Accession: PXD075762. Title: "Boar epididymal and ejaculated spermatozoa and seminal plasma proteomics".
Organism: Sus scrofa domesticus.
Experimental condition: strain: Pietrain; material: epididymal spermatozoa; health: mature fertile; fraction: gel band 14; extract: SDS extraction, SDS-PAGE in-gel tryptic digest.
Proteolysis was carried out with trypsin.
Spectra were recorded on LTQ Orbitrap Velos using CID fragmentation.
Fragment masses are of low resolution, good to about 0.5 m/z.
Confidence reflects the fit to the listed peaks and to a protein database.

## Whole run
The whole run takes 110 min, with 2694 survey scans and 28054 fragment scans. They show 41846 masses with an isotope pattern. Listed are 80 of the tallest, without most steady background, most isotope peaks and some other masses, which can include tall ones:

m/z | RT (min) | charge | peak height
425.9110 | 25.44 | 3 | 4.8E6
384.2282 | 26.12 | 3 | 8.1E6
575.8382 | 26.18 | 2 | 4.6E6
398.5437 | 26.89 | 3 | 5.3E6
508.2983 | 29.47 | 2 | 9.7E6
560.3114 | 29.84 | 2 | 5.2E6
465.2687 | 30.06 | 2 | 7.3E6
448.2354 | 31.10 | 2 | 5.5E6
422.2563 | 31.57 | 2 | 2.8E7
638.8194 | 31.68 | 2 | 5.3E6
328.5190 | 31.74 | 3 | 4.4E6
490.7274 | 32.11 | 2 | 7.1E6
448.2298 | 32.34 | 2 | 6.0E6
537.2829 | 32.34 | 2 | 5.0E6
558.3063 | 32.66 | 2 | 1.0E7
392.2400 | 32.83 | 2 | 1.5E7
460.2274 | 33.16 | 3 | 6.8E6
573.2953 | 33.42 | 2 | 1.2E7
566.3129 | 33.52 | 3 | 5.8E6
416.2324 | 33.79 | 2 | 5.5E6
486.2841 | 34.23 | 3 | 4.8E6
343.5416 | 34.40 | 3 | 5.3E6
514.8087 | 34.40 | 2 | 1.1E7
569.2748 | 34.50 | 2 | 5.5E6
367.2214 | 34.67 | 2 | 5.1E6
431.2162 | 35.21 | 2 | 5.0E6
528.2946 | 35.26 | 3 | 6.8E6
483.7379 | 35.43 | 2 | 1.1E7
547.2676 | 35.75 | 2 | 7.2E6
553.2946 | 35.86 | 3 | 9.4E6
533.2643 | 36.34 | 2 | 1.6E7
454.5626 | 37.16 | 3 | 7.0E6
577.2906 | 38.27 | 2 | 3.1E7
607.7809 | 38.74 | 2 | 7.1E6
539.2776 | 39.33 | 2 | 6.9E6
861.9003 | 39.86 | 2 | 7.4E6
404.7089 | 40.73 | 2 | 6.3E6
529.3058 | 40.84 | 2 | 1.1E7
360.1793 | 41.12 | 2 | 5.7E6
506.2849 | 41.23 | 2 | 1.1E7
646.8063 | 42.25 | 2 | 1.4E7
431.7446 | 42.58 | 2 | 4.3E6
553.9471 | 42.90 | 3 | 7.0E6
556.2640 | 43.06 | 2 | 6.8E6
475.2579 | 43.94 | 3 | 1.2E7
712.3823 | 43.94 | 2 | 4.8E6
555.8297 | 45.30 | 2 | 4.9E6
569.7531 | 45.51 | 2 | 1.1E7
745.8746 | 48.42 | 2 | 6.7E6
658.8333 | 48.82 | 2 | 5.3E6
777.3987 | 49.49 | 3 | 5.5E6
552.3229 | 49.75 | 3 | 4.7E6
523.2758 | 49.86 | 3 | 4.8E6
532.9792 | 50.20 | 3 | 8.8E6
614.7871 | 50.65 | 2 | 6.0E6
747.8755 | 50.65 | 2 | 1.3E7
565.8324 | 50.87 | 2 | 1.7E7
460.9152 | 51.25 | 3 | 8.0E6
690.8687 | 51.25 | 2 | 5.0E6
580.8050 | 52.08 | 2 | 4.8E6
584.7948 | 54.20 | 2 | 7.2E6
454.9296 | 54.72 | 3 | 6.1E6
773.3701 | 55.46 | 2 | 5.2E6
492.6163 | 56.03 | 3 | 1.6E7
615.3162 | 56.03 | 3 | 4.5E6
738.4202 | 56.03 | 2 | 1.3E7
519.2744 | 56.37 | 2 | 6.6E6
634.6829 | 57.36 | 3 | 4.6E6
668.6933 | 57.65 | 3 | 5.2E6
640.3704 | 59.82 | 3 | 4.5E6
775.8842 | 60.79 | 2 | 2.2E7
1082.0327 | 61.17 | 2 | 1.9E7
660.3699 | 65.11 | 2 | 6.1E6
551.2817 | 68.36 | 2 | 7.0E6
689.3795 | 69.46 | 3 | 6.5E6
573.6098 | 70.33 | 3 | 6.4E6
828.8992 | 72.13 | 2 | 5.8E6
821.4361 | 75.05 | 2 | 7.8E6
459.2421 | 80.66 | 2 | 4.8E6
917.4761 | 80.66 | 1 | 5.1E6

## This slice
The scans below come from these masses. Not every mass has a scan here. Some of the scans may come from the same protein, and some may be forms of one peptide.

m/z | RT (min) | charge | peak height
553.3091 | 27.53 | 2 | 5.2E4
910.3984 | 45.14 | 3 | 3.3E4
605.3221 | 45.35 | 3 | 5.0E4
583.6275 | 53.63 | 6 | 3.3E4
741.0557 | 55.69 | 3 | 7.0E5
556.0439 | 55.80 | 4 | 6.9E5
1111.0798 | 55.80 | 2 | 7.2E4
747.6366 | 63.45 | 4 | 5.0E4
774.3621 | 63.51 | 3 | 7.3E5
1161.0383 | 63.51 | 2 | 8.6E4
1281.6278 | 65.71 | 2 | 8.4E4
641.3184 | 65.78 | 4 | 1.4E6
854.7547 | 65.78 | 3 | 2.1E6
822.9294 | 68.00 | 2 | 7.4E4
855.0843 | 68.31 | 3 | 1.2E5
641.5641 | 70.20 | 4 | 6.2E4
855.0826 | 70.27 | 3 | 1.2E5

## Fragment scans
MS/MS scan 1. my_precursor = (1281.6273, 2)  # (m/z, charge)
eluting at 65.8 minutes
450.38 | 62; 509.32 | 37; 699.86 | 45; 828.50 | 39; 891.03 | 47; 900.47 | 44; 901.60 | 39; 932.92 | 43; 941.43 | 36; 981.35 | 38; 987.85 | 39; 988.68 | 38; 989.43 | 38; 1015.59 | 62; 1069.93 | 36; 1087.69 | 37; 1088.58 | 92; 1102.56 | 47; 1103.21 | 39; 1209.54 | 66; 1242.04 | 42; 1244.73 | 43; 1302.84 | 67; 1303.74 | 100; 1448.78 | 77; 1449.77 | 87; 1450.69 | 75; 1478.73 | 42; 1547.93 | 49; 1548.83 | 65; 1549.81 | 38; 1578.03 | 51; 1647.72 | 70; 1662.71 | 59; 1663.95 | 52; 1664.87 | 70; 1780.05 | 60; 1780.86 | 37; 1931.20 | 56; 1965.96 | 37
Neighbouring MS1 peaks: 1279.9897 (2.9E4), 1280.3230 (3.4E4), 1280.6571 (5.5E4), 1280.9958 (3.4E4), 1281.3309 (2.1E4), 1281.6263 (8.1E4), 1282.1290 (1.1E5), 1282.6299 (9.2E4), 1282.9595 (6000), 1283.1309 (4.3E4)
Assignment: KVNAEGSVDDVFSQVC[Carbamidomethyl]THLDTLK - 0.60
From: Adenylate kinase isoenzyme 1 (AK1, P00571), if the peptide is right
Interpreted peaks: 900.47 (b9); 1015.59 (b10); 1448.78 (y12); 1547.93 (y13); 1662.71 (y14)

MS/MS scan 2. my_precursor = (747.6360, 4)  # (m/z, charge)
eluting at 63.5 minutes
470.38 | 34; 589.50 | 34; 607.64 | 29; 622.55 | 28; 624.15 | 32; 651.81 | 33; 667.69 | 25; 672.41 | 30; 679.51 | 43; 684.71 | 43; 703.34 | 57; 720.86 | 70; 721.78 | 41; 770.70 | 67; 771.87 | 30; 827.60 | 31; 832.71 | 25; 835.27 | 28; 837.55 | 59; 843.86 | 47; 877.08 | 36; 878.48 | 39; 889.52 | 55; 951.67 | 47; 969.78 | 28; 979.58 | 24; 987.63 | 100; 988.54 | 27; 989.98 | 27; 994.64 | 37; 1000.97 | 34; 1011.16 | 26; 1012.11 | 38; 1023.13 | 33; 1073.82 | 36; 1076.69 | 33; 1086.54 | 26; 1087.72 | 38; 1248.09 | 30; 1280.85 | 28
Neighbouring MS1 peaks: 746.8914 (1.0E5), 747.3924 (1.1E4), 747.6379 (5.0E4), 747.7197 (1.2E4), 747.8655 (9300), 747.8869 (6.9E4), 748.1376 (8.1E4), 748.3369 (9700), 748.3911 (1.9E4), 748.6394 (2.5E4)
Assignment: GIVRKVNAEGSVDDVFSQVC[Carbamidomethyl]THLDTLK - 0.90
From: Adenylate kinase isoenzyme 1 (AK1, P00571)
Interpreted peaks: 589.50 (y5); 720.86 (b14²⁺); 770.70 (b15²⁺); 827.60 (y7); 835.27 (b16-H2O²⁺); 843.86 (b16²⁺); 889.52 (y15²⁺); 951.67 (b18²⁺); 987.63 (y8); 988.54 (y8 iso1); 1000.97 (b19²⁺); 1011.16 (y18²⁺); 1086.54 (y9); 1248.09 (b23-H2O²⁺ or b23-NH3²⁺)

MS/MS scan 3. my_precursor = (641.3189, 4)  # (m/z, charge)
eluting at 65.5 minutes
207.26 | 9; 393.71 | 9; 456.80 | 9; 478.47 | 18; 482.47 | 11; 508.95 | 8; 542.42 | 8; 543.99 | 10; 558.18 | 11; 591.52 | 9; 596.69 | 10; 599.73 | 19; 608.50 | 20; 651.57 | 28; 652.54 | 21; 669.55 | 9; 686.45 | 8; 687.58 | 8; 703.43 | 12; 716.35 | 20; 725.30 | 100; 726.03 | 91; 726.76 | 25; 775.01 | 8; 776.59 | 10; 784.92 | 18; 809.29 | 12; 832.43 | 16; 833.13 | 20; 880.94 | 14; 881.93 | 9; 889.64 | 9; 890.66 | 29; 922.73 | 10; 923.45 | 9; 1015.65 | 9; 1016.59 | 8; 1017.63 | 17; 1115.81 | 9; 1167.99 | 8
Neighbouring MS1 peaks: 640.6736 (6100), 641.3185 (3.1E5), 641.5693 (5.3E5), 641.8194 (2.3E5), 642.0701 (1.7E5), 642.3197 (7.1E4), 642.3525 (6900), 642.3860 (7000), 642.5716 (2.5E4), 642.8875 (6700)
Assignment: KVNAEGSVDDVFSQVC[Carbamidomethyl]THLDTLK - 0.99
From: Adenylate kinase isoenzyme 1 (AK1, P00571)
Interpreted peaks: 207.26 (b4²⁺); 542.42 (b5); 543.99 (y9²⁺); 558.18 (b11²⁺); 651.57 (y11²⁺); 686.45 (b7); 725.30 (y12²⁺); 726.03 (y6); 889.64 (y15²⁺); 1015.65 (b10); 1167.99 (y21²⁺)

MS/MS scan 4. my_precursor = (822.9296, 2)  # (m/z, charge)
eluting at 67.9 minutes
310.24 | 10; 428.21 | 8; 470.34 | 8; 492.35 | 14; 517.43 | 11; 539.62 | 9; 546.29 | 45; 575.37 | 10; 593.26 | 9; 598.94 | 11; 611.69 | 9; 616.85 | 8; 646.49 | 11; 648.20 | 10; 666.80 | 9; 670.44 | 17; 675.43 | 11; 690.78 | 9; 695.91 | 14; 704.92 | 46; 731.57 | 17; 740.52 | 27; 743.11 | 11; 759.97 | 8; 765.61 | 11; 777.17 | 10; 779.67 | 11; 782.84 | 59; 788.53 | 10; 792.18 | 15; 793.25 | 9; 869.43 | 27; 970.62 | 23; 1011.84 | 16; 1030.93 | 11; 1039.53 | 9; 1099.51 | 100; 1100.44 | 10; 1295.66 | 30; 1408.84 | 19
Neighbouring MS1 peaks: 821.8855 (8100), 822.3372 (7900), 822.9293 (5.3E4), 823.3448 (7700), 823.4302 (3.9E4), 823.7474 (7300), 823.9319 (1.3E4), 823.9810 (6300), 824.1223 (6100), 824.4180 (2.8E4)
Assignment: LETYYKATEPVIAF - 0.99
From: Adenylate kinase isoenzyme 1 (AK1, P00571)
Interpreted peaks: 546.29 (y5); 598.94 (b10²⁺); 670.44 (b5); 675.43 (y6); 704.92 (b12²⁺); 740.52 (b13²⁺); 869.43 (b7); 970.62 (b8); 1099.51 (b9); 1100.44 (b9 iso1); 1295.66 (b11); 1408.84 (b12)

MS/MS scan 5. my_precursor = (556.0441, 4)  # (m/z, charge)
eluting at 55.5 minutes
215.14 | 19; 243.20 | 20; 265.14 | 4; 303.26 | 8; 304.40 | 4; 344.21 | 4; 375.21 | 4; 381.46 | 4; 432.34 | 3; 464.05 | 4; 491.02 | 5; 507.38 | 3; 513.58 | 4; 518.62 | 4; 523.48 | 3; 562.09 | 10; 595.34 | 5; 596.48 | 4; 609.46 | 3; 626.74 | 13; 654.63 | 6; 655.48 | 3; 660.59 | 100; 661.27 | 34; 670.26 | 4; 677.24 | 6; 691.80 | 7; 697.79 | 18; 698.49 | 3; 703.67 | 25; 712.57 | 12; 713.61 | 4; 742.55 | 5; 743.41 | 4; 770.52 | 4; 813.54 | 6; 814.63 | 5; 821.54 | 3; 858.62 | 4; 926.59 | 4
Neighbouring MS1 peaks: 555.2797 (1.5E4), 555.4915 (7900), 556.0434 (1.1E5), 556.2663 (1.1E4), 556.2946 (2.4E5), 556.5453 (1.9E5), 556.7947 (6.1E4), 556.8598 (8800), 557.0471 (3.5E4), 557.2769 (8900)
Assignment: LETYYKATEPVIAFYEKR - 0.99
From: Adenylate kinase isoenzyme 1 (AK1, P00571)
Interpreted peaks: 215.14 (a2); 243.20 (b2); 303.26 (y2); 344.21 (b3); 432.34 (y3); 507.38 (b4); 562.09 (y9²⁺); 595.34 (y4); 626.74 (y10²⁺ or y15³⁺); 660.59 (y16³⁺); 670.26 (b5); 697.79 (y17-H2O³⁺ or y17-NH3³⁺); 703.67 (y17³⁺ or y12-H2O²⁺); 712.57 (y12²⁺); 742.55 (y5); 813.54 (y6); 926.59 (y7)

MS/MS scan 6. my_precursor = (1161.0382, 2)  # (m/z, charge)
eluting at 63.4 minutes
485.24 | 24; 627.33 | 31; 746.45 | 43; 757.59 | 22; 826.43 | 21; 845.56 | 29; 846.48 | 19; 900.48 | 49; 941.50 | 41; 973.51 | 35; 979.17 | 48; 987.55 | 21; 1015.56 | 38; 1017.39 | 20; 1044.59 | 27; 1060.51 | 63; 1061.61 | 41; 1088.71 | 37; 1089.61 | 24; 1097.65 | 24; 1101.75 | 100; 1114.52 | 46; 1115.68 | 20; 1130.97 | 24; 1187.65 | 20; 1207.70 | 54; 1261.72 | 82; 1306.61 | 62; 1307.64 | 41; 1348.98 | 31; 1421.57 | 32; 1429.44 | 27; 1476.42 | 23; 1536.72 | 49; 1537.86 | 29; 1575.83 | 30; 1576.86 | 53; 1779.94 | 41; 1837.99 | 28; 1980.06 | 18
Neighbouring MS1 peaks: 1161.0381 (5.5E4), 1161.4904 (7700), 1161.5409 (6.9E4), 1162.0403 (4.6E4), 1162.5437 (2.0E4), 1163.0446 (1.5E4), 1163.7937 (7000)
Assignment: KVNAEGSVDDVFSQVC[Carbamidomethyl]THLDT - 0.99
From: Adenylate kinase isoenzyme 1 (AK1, P00571)
Interpreted peaks: 485.24 (y4); 746.45 (y6); 757.59 (a8); 845.56 (y7); 846.48 (y7 iso1); 900.48 (b9); 973.51 (y8); 987.55 (b18²⁺ or a10); 1015.56 (b10); 1060.51 (y9); 1061.61 (y9 iso1); 1101.75 (b20²⁺); 1114.52 (b11); 1115.68 (b11 iso1); 1207.70 (y10); 1261.72 (b12); 1306.61 (y11); 1307.64 (y11 iso1); 1421.57 (y12); 1536.72 (y13); 1537.86 (y13 iso1); 1575.83 (b15); 1779.94 (y16); 1980.06 (y18)

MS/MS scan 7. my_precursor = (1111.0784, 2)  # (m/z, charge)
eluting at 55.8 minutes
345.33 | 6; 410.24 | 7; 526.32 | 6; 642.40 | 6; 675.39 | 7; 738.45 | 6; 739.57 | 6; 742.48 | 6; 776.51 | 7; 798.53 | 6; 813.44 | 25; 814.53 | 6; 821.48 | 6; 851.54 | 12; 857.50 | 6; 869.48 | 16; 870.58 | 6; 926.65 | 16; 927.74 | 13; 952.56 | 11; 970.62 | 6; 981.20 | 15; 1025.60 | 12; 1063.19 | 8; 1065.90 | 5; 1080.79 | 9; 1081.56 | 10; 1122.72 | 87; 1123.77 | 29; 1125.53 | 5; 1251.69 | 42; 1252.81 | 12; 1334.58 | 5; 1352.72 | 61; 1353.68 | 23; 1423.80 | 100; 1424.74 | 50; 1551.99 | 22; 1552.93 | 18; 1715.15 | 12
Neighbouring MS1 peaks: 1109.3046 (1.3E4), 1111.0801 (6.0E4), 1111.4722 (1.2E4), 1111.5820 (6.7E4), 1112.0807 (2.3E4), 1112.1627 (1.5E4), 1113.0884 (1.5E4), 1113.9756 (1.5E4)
Same neutral mass as scan 5, in a different charge state and at about the same time. The peaks in common include that scan's y5, y6 and y7.
Assignment: LETYYKATEPVIAFYEKR - 0.99
From: Adenylate kinase isoenzyme 1 (AK1, P00571)
Interpreted peaks: 642.40 (a5); 742.48 (y5); 776.51 (y13²⁺); 798.53 (b6); 813.44 (y6); 814.53 (y6 iso1); 851.54 (b7-H2O); 869.48 (b7); 870.58 (b7 iso1); 926.65 (y7); 952.56 (b8-H2O); 970.62 (b8); 981.20 (y16-H2O²⁺); 1025.60 (y8); 1081.56 (b9-H2O); 1122.72 (y9); 1123.77 (y9 iso1); 1251.69 (y10); 1252.81 (y10 iso1); 1352.72 (y11); 1353.68 (y11 iso1); 1423.80 (y12); 1424.74 (y12 iso1); 1551.99 (y13); 1552.93 (y13 iso1); 1715.15 (y14)

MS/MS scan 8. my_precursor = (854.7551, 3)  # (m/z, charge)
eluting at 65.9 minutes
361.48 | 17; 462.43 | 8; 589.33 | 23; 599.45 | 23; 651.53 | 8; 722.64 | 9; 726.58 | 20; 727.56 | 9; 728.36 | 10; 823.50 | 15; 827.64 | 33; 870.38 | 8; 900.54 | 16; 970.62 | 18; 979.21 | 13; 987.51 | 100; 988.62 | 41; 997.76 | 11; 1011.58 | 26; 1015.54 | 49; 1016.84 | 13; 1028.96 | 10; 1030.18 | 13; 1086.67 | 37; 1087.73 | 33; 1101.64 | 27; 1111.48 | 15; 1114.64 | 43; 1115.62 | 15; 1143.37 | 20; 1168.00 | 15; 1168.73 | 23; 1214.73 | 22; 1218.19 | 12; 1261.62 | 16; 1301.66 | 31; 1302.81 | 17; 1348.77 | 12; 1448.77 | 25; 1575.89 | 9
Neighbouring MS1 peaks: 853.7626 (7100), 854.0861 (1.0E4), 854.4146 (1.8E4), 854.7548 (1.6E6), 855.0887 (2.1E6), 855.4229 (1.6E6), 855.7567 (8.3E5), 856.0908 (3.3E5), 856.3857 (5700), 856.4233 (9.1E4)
Same neutral mass as scan 3, in a different charge state and at about the same time. Recurring here: that scan's b10, y11²⁺ and y21²⁺.
Assignment: KVNAEGSVDDVFSQVC[Carbamidomethyl]THLDTLK - 0.99
From: Adenylate kinase isoenzyme 1 (AK1, P00571)
Interpreted peaks: 361.48 (y3); 589.33 (y5); 599.45 (b6); 651.53 (y11²⁺); 726.58 (y6); 727.56 (y6 iso1); 827.64 (y7); 900.54 (b9); 970.62 (y8-NH3); 987.51 (y8 or b18²⁺); 1015.54 (b10); 1086.67 (y9); 1101.64 (b20²⁺); 1111.48 (y20²⁺); 1114.64 (b11); 1115.62 (b11 iso1); 1143.37 (b21-H2O²⁺); 1168.00 (y21²⁺); 1214.73 (y10); 1261.62 (b12); 1301.66 (y11); 1302.81 (y11 iso1); 1348.77 (b13); 1448.77 (y12); 1575.89 (b15)

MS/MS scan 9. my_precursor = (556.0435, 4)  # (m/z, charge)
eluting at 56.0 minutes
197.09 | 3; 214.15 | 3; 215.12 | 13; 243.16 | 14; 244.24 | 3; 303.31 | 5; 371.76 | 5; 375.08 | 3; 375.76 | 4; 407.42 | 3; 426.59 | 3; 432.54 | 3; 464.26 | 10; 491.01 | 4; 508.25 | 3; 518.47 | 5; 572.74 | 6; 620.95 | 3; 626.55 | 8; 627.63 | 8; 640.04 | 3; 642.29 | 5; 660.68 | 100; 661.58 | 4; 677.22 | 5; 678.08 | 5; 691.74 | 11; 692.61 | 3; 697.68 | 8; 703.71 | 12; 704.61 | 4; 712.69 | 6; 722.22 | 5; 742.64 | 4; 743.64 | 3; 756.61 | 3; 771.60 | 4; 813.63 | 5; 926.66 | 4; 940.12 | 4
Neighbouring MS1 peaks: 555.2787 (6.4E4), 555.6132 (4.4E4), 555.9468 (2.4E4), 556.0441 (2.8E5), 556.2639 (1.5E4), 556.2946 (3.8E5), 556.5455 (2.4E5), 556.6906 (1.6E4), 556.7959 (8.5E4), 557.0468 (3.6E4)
Same precursor as scan 5. The peaks in common include that scan's b2, y2, y3, y5, y6, y7, y12²⁺ and y16³⁺.
Assignment: LETYYKATEPVIAFYEKR - 0.99
From: Adenylate kinase isoenzyme 1 (AK1, P00571)
Interpreted peaks: 215.12 (a2); 243.16 (b2); 303.31 (y2); 432.54 (y3); 626.55 (y10²⁺); 660.68 (y16³⁺); 703.71 (y17³⁺ or y12-H2O²⁺); 712.69 (y12²⁺); 742.64 (y5); 813.63 (y6); 926.66 (y7)

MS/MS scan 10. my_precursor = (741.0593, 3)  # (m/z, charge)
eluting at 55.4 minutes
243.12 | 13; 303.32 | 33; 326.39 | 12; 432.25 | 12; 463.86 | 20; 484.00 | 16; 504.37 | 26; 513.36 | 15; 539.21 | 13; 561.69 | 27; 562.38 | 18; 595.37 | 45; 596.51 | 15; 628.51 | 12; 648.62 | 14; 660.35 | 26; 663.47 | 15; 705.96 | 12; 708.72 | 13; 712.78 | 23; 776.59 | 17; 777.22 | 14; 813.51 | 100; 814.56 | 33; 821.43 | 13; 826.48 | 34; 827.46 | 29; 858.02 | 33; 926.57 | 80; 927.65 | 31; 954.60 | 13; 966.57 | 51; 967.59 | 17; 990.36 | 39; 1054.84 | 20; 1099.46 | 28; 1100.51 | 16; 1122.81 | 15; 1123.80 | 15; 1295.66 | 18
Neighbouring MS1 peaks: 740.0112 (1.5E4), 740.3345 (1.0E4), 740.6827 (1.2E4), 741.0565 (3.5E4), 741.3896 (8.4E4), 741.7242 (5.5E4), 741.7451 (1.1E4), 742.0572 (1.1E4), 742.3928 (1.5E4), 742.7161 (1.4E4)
The same neutral mass as scan 5, in a different charge state and at about the same time. Recurring here: that scan's y2, y3, y4, y6, y7, y9²⁺, y12²⁺ and y16³⁺.
Assignment: LETYYKATEPVIAFYEKR - 0.99
From: Adenylate kinase isoenzyme 1 (AK1, P00571)
Interpreted peaks: 243.12 (b2); 303.32 (y2); 432.25 (y3); 463.86 (y7²⁺); 513.36 (y8²⁺); 561.69 (y9²⁺); 595.37 (y4); 596.51 (y4 iso1); 648.62 (b11²⁺); 660.35 (y16³⁺); 712.78 (y12²⁺); 776.59 (y13²⁺); 813.51 (y6); 814.56 (y6 iso1); 858.02 (y14²⁺); 926.57 (y7); 927.65 (y7 iso1); 990.36 (y16²⁺); 1054.84 (y17²⁺); 1099.46 (b9); 1100.51 (b9 iso1); 1122.81 (y9); 1295.66 (b11)

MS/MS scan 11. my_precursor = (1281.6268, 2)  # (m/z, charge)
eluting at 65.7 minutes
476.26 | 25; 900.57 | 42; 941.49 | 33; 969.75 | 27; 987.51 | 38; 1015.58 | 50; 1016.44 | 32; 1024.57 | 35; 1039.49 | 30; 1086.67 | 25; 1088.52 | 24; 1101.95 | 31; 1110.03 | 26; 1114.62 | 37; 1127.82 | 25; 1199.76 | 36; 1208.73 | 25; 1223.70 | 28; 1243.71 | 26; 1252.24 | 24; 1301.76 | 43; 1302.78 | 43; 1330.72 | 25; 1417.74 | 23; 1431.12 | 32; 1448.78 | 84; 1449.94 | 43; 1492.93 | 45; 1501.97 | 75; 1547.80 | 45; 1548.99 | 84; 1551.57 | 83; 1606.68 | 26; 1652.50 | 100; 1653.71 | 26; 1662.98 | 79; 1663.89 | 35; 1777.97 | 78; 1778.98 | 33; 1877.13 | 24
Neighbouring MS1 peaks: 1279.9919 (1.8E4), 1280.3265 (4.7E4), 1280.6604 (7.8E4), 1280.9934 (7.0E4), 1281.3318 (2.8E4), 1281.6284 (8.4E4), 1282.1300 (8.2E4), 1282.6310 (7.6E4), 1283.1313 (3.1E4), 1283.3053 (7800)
The same neutral mass as scan 8, in a different charge state and at about the same time. The peaks in common include that scan's b9, b10, b11, y9, y11 and y12.
Assignment: KVNAEGSVDDVFSQVC[Carbamidomethyl]THLDTLK - 0.99
From: Adenylate kinase isoenzyme 1 (AK1, P00571)
Interpreted peaks: 476.26 (y4); 900.57 (b9); 987.51 (y8); 1015.58 (b10); 1016.44 (b10 iso1); 1086.67 (y9); 1114.62 (b11); 1208.73 (b22²⁺ or y22-H2O²⁺); 1243.71 (b12-H2O); 1301.76 (y11); 1302.78 (y11 iso1); 1330.72 (b13-H2O); 1448.78 (y12); 1449.94 (y12 iso1); 1547.80 (y13); 1662.98 (y14); 1663.89 (y14 iso1); 1777.97 (y15); 1778.98 (y15 iso1); 1877.13 (y16)

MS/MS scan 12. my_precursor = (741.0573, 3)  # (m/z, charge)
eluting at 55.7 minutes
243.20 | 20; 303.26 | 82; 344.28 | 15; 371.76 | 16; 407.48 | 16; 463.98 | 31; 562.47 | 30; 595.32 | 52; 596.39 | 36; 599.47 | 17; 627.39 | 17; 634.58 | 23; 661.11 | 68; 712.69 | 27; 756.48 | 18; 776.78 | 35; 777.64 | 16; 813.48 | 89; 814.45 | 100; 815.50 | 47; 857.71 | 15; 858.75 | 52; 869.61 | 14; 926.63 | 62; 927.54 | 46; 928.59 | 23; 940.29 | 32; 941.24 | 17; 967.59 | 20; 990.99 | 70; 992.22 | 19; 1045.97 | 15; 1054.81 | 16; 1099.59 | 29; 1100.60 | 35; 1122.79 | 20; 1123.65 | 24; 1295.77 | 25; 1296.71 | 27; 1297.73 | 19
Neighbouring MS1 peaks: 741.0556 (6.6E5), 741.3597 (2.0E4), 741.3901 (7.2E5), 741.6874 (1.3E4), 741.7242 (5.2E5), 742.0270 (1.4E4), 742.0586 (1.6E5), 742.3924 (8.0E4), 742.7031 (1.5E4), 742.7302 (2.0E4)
The same neutral mass as scan 5, in a different charge state and at about the same time. Shared peaks include that scan's b2, b3, y2, y4, y6, y7 and y12²⁺.
Assignment: LETYYKATEPVIAFYEKR - 0.99
From: Adenylate kinase isoenzyme 1 (AK1, P00571)
Interpreted peaks: 243.20 (b2); 303.26 (y2); 344.28 (b3); 371.76 (y5²⁺); 407.48 (y6²⁺); 463.98 (y7²⁺); 595.32 (y4); 712.69 (y12²⁺); 776.78 (y13²⁺); 813.48 (y6); 869.61 (b7); 926.63 (y7); 927.54 (y7 iso1); 1054.81 (y17²⁺); 1099.59 (b9); 1122.79 (y9); 1295.77 (b11)

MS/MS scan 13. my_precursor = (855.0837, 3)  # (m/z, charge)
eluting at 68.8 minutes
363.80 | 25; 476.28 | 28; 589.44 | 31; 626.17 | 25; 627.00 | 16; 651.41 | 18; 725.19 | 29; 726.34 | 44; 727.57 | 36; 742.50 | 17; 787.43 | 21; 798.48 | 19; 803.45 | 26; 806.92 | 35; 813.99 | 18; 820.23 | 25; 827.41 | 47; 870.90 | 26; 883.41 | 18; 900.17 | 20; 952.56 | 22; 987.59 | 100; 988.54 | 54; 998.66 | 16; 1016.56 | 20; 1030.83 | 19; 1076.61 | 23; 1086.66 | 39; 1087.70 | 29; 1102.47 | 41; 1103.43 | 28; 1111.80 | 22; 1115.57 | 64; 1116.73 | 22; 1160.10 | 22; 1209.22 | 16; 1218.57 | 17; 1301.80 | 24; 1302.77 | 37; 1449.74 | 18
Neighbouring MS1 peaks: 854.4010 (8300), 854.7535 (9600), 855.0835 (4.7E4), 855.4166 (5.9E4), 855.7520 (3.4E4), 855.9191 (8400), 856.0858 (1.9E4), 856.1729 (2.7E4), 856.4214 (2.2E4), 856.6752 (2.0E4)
Compared with scan 3, this peptide measures about 0.98 Da heavier. Shared peaks include that scan's y6, y11²⁺ and y12²⁺.
Assignment: KVN[Deamidated]AEGSVDDVFSQVC[Carbamidomethyl]THLDTLK - 0.55 / KVNAEGSVDDVFSQ[Deamidated]VC[Carbamidomethyl]THLDTLK - 0.30
These differ only in where the modification sits.
From: Adenylate kinase isoenzyme 1 (AK1, P00571)
Interpreted peaks, assuming the first: 363.80 (y6²⁺); 476.28 (y4); 589.44 (y5); 651.41 (y11²⁺); 725.19 (y12²⁺); 726.34 (y6); 827.41 (y7); 883.41 (b9-H2O); 987.59 (y8); 988.54 (y8 iso1); 1016.56 (b10); 1086.66 (y9); 1087.70 (y9 iso1); 1102.47 (b20²⁺); 1115.57 (b11); 1116.73 (b11 iso1); 1209.22 (b22²⁺ or y22-H2O²⁺); 1218.57 (y22²⁺); 1301.80 (y11)

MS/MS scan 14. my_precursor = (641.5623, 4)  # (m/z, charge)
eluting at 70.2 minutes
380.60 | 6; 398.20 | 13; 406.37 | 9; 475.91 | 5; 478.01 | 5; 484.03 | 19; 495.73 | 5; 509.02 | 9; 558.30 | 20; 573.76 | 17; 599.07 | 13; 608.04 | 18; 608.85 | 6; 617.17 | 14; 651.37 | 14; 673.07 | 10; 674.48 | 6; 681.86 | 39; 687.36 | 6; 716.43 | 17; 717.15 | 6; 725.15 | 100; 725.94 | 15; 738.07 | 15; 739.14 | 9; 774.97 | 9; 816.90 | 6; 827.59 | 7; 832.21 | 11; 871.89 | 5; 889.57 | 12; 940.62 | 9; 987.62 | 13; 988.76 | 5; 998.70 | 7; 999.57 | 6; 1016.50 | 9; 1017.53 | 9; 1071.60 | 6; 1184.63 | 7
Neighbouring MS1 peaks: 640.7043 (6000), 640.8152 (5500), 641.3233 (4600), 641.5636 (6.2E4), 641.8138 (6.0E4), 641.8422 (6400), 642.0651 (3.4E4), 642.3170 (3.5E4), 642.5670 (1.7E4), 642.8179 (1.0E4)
Relative to scan 3, the neutral mass is about 0.97 Da heavier. Shared peaks include scan 3's b11²⁺, y11²⁺, y12²⁺ and y15²⁺.
Assignment: KVN[Deamidated]AEGSVDDVFSQVC[Carbamidomethyl]THLDTLK - 0.85
From: Adenylate kinase isoenzyme 1 (AK1, P00571)
Interpreted peaks: 509.02 (b10²⁺); 558.30 (b11²⁺); 608.04 (y10²⁺); 651.37 (y11²⁺); 674.48 (y18³⁺); 687.36 (b7); 725.15 (y12²⁺); 827.59 (y7); 832.21 (y14²⁺); 889.57 (y15²⁺); 987.62 (y8); 988.76 (y8 iso1); 1016.50 (b10)

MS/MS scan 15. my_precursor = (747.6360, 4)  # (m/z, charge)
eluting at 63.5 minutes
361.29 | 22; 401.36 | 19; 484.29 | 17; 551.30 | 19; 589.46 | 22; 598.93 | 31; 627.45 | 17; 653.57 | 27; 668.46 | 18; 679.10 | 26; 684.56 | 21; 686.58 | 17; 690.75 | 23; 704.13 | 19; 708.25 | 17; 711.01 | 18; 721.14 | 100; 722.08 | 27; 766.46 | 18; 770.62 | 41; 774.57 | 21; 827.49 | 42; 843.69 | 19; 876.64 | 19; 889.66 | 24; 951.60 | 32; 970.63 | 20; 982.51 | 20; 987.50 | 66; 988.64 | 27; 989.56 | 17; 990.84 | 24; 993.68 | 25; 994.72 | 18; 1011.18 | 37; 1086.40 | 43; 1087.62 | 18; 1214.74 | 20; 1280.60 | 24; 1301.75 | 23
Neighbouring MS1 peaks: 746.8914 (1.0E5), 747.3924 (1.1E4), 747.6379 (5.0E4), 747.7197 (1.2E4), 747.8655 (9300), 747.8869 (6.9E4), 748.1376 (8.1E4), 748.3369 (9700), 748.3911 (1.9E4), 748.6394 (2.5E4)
The same precursor as scan 2 and at about the same time. The peaks in common include that scan's b14²⁺, b15²⁺, b18²⁺, y5, y7, y8, y15²⁺ and y18²⁺.
Assignment: GIVRKVNAEGSVDDVFSQVC[Carbamidomethyl]THLDTLK - 0.99
From: Adenylate kinase isoenzyme 1 (AK1, P00571)
Interpreted peaks: 361.29 (y3); 484.29 (b9²⁺); 589.46 (y5); 653.57 (b6); 721.14 (b14²⁺); 770.62 (b15²⁺); 774.57 (y13²⁺); 827.49 (y7); 876.64 (b24³⁺); 889.66 (y15²⁺); 951.60 (b18²⁺); 982.51 (y17²⁺); 987.50 (y8); 988.64 (y8 iso1); 1011.18 (y18²⁺); 1214.74 (y10); 1301.75 (y11)

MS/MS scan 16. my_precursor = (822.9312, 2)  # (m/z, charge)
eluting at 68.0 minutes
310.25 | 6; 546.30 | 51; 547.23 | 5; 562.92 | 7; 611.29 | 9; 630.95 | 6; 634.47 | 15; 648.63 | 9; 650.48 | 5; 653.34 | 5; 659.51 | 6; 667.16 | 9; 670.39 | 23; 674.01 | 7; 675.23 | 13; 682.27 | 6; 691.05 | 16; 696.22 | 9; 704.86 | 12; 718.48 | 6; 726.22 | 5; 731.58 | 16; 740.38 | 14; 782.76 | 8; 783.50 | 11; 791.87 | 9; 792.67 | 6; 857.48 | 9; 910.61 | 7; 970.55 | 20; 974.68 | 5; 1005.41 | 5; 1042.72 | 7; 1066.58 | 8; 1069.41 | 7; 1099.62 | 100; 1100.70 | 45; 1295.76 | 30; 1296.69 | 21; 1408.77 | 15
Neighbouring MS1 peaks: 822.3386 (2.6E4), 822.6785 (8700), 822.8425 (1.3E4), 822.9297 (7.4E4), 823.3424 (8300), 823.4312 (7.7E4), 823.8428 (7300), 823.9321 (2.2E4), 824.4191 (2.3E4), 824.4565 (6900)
Same precursor as scan 4 and at about the same time. The peaks in common include that scan's b8, b9, b11, b12, b12²⁺, b13²⁺, y5 and y6.
Assignment: LETYYKATEPVIAF - 0.90
From: Adenylate kinase isoenzyme 1 (AK1, P00571)
Interpreted peaks: 546.30 (y5); 547.23 (y5 iso1); 648.63 (b11²⁺); 653.34 (b5-NH3); 670.39 (b5); 675.23 (y6); 704.86 (b12²⁺); 731.58 (b13-H2O²⁺); 740.38 (b13²⁺); 970.55 (b8); 1099.62 (b9); 1100.70 (b9 iso1); 1295.76 (b11); 1296.69 (b11 iso1); 1408.77 (b12)

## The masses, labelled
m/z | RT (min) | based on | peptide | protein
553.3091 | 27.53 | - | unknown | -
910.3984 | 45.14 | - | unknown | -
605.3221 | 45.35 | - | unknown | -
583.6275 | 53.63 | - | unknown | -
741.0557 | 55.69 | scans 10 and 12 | LETYYKATEPVIAFYEKR | AK1
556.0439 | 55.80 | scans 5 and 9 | LETYYKATEPVIAFYEKR | AK1
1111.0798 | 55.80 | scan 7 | LETYYKATEPVIAFYEKR | AK1
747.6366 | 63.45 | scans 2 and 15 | GIVRKVNAEGSVDDVFSQVC[Carbamidomethyl]THLDTLK | AK1
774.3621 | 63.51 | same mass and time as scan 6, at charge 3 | KVNAEGSVDDVFSQVC[Carbamidomethyl]THLDT | AK1
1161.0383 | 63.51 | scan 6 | KVNAEGSVDDVFSQVC[Carbamidomethyl]THLDT | AK1
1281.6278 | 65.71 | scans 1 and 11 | KVNAEGSVDDVFSQVC[Carbamidomethyl]THLDTLK | AK1
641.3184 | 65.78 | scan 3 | KVNAEGSVDDVFSQVC[Carbamidomethyl]THLDTLK | AK1
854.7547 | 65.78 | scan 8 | KVNAEGSVDDVFSQVC[Carbamidomethyl]THLDTLK | AK1
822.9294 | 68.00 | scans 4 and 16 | LETYYKATEPVIAF | AK1
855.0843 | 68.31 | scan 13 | KVN[Deamidated]AEGSVDDVFSQVC[Carbamidomethyl]THLDTLK (site uncertain) | AK1
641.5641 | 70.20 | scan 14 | KVN[Deamidated]AEGSVDDVFSQVC[Carbamidomethyl]THLDTLK | AK1
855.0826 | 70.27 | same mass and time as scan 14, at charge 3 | KVN[Deamidated]AEGSVDDVFSQVC[Carbamidomethyl]THLDTLK | AK1

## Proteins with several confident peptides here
- Scans 2, 3, 4, 5, 6, 7, 8, 9, 10, 11, 12, 13, 14, 15 and 16: 5 peptides of Adenylate kinase isoenzyme 1 (AK1, P00571). These scans cover residues 150-194 of its 194 residues. Scan 1 may belong here too.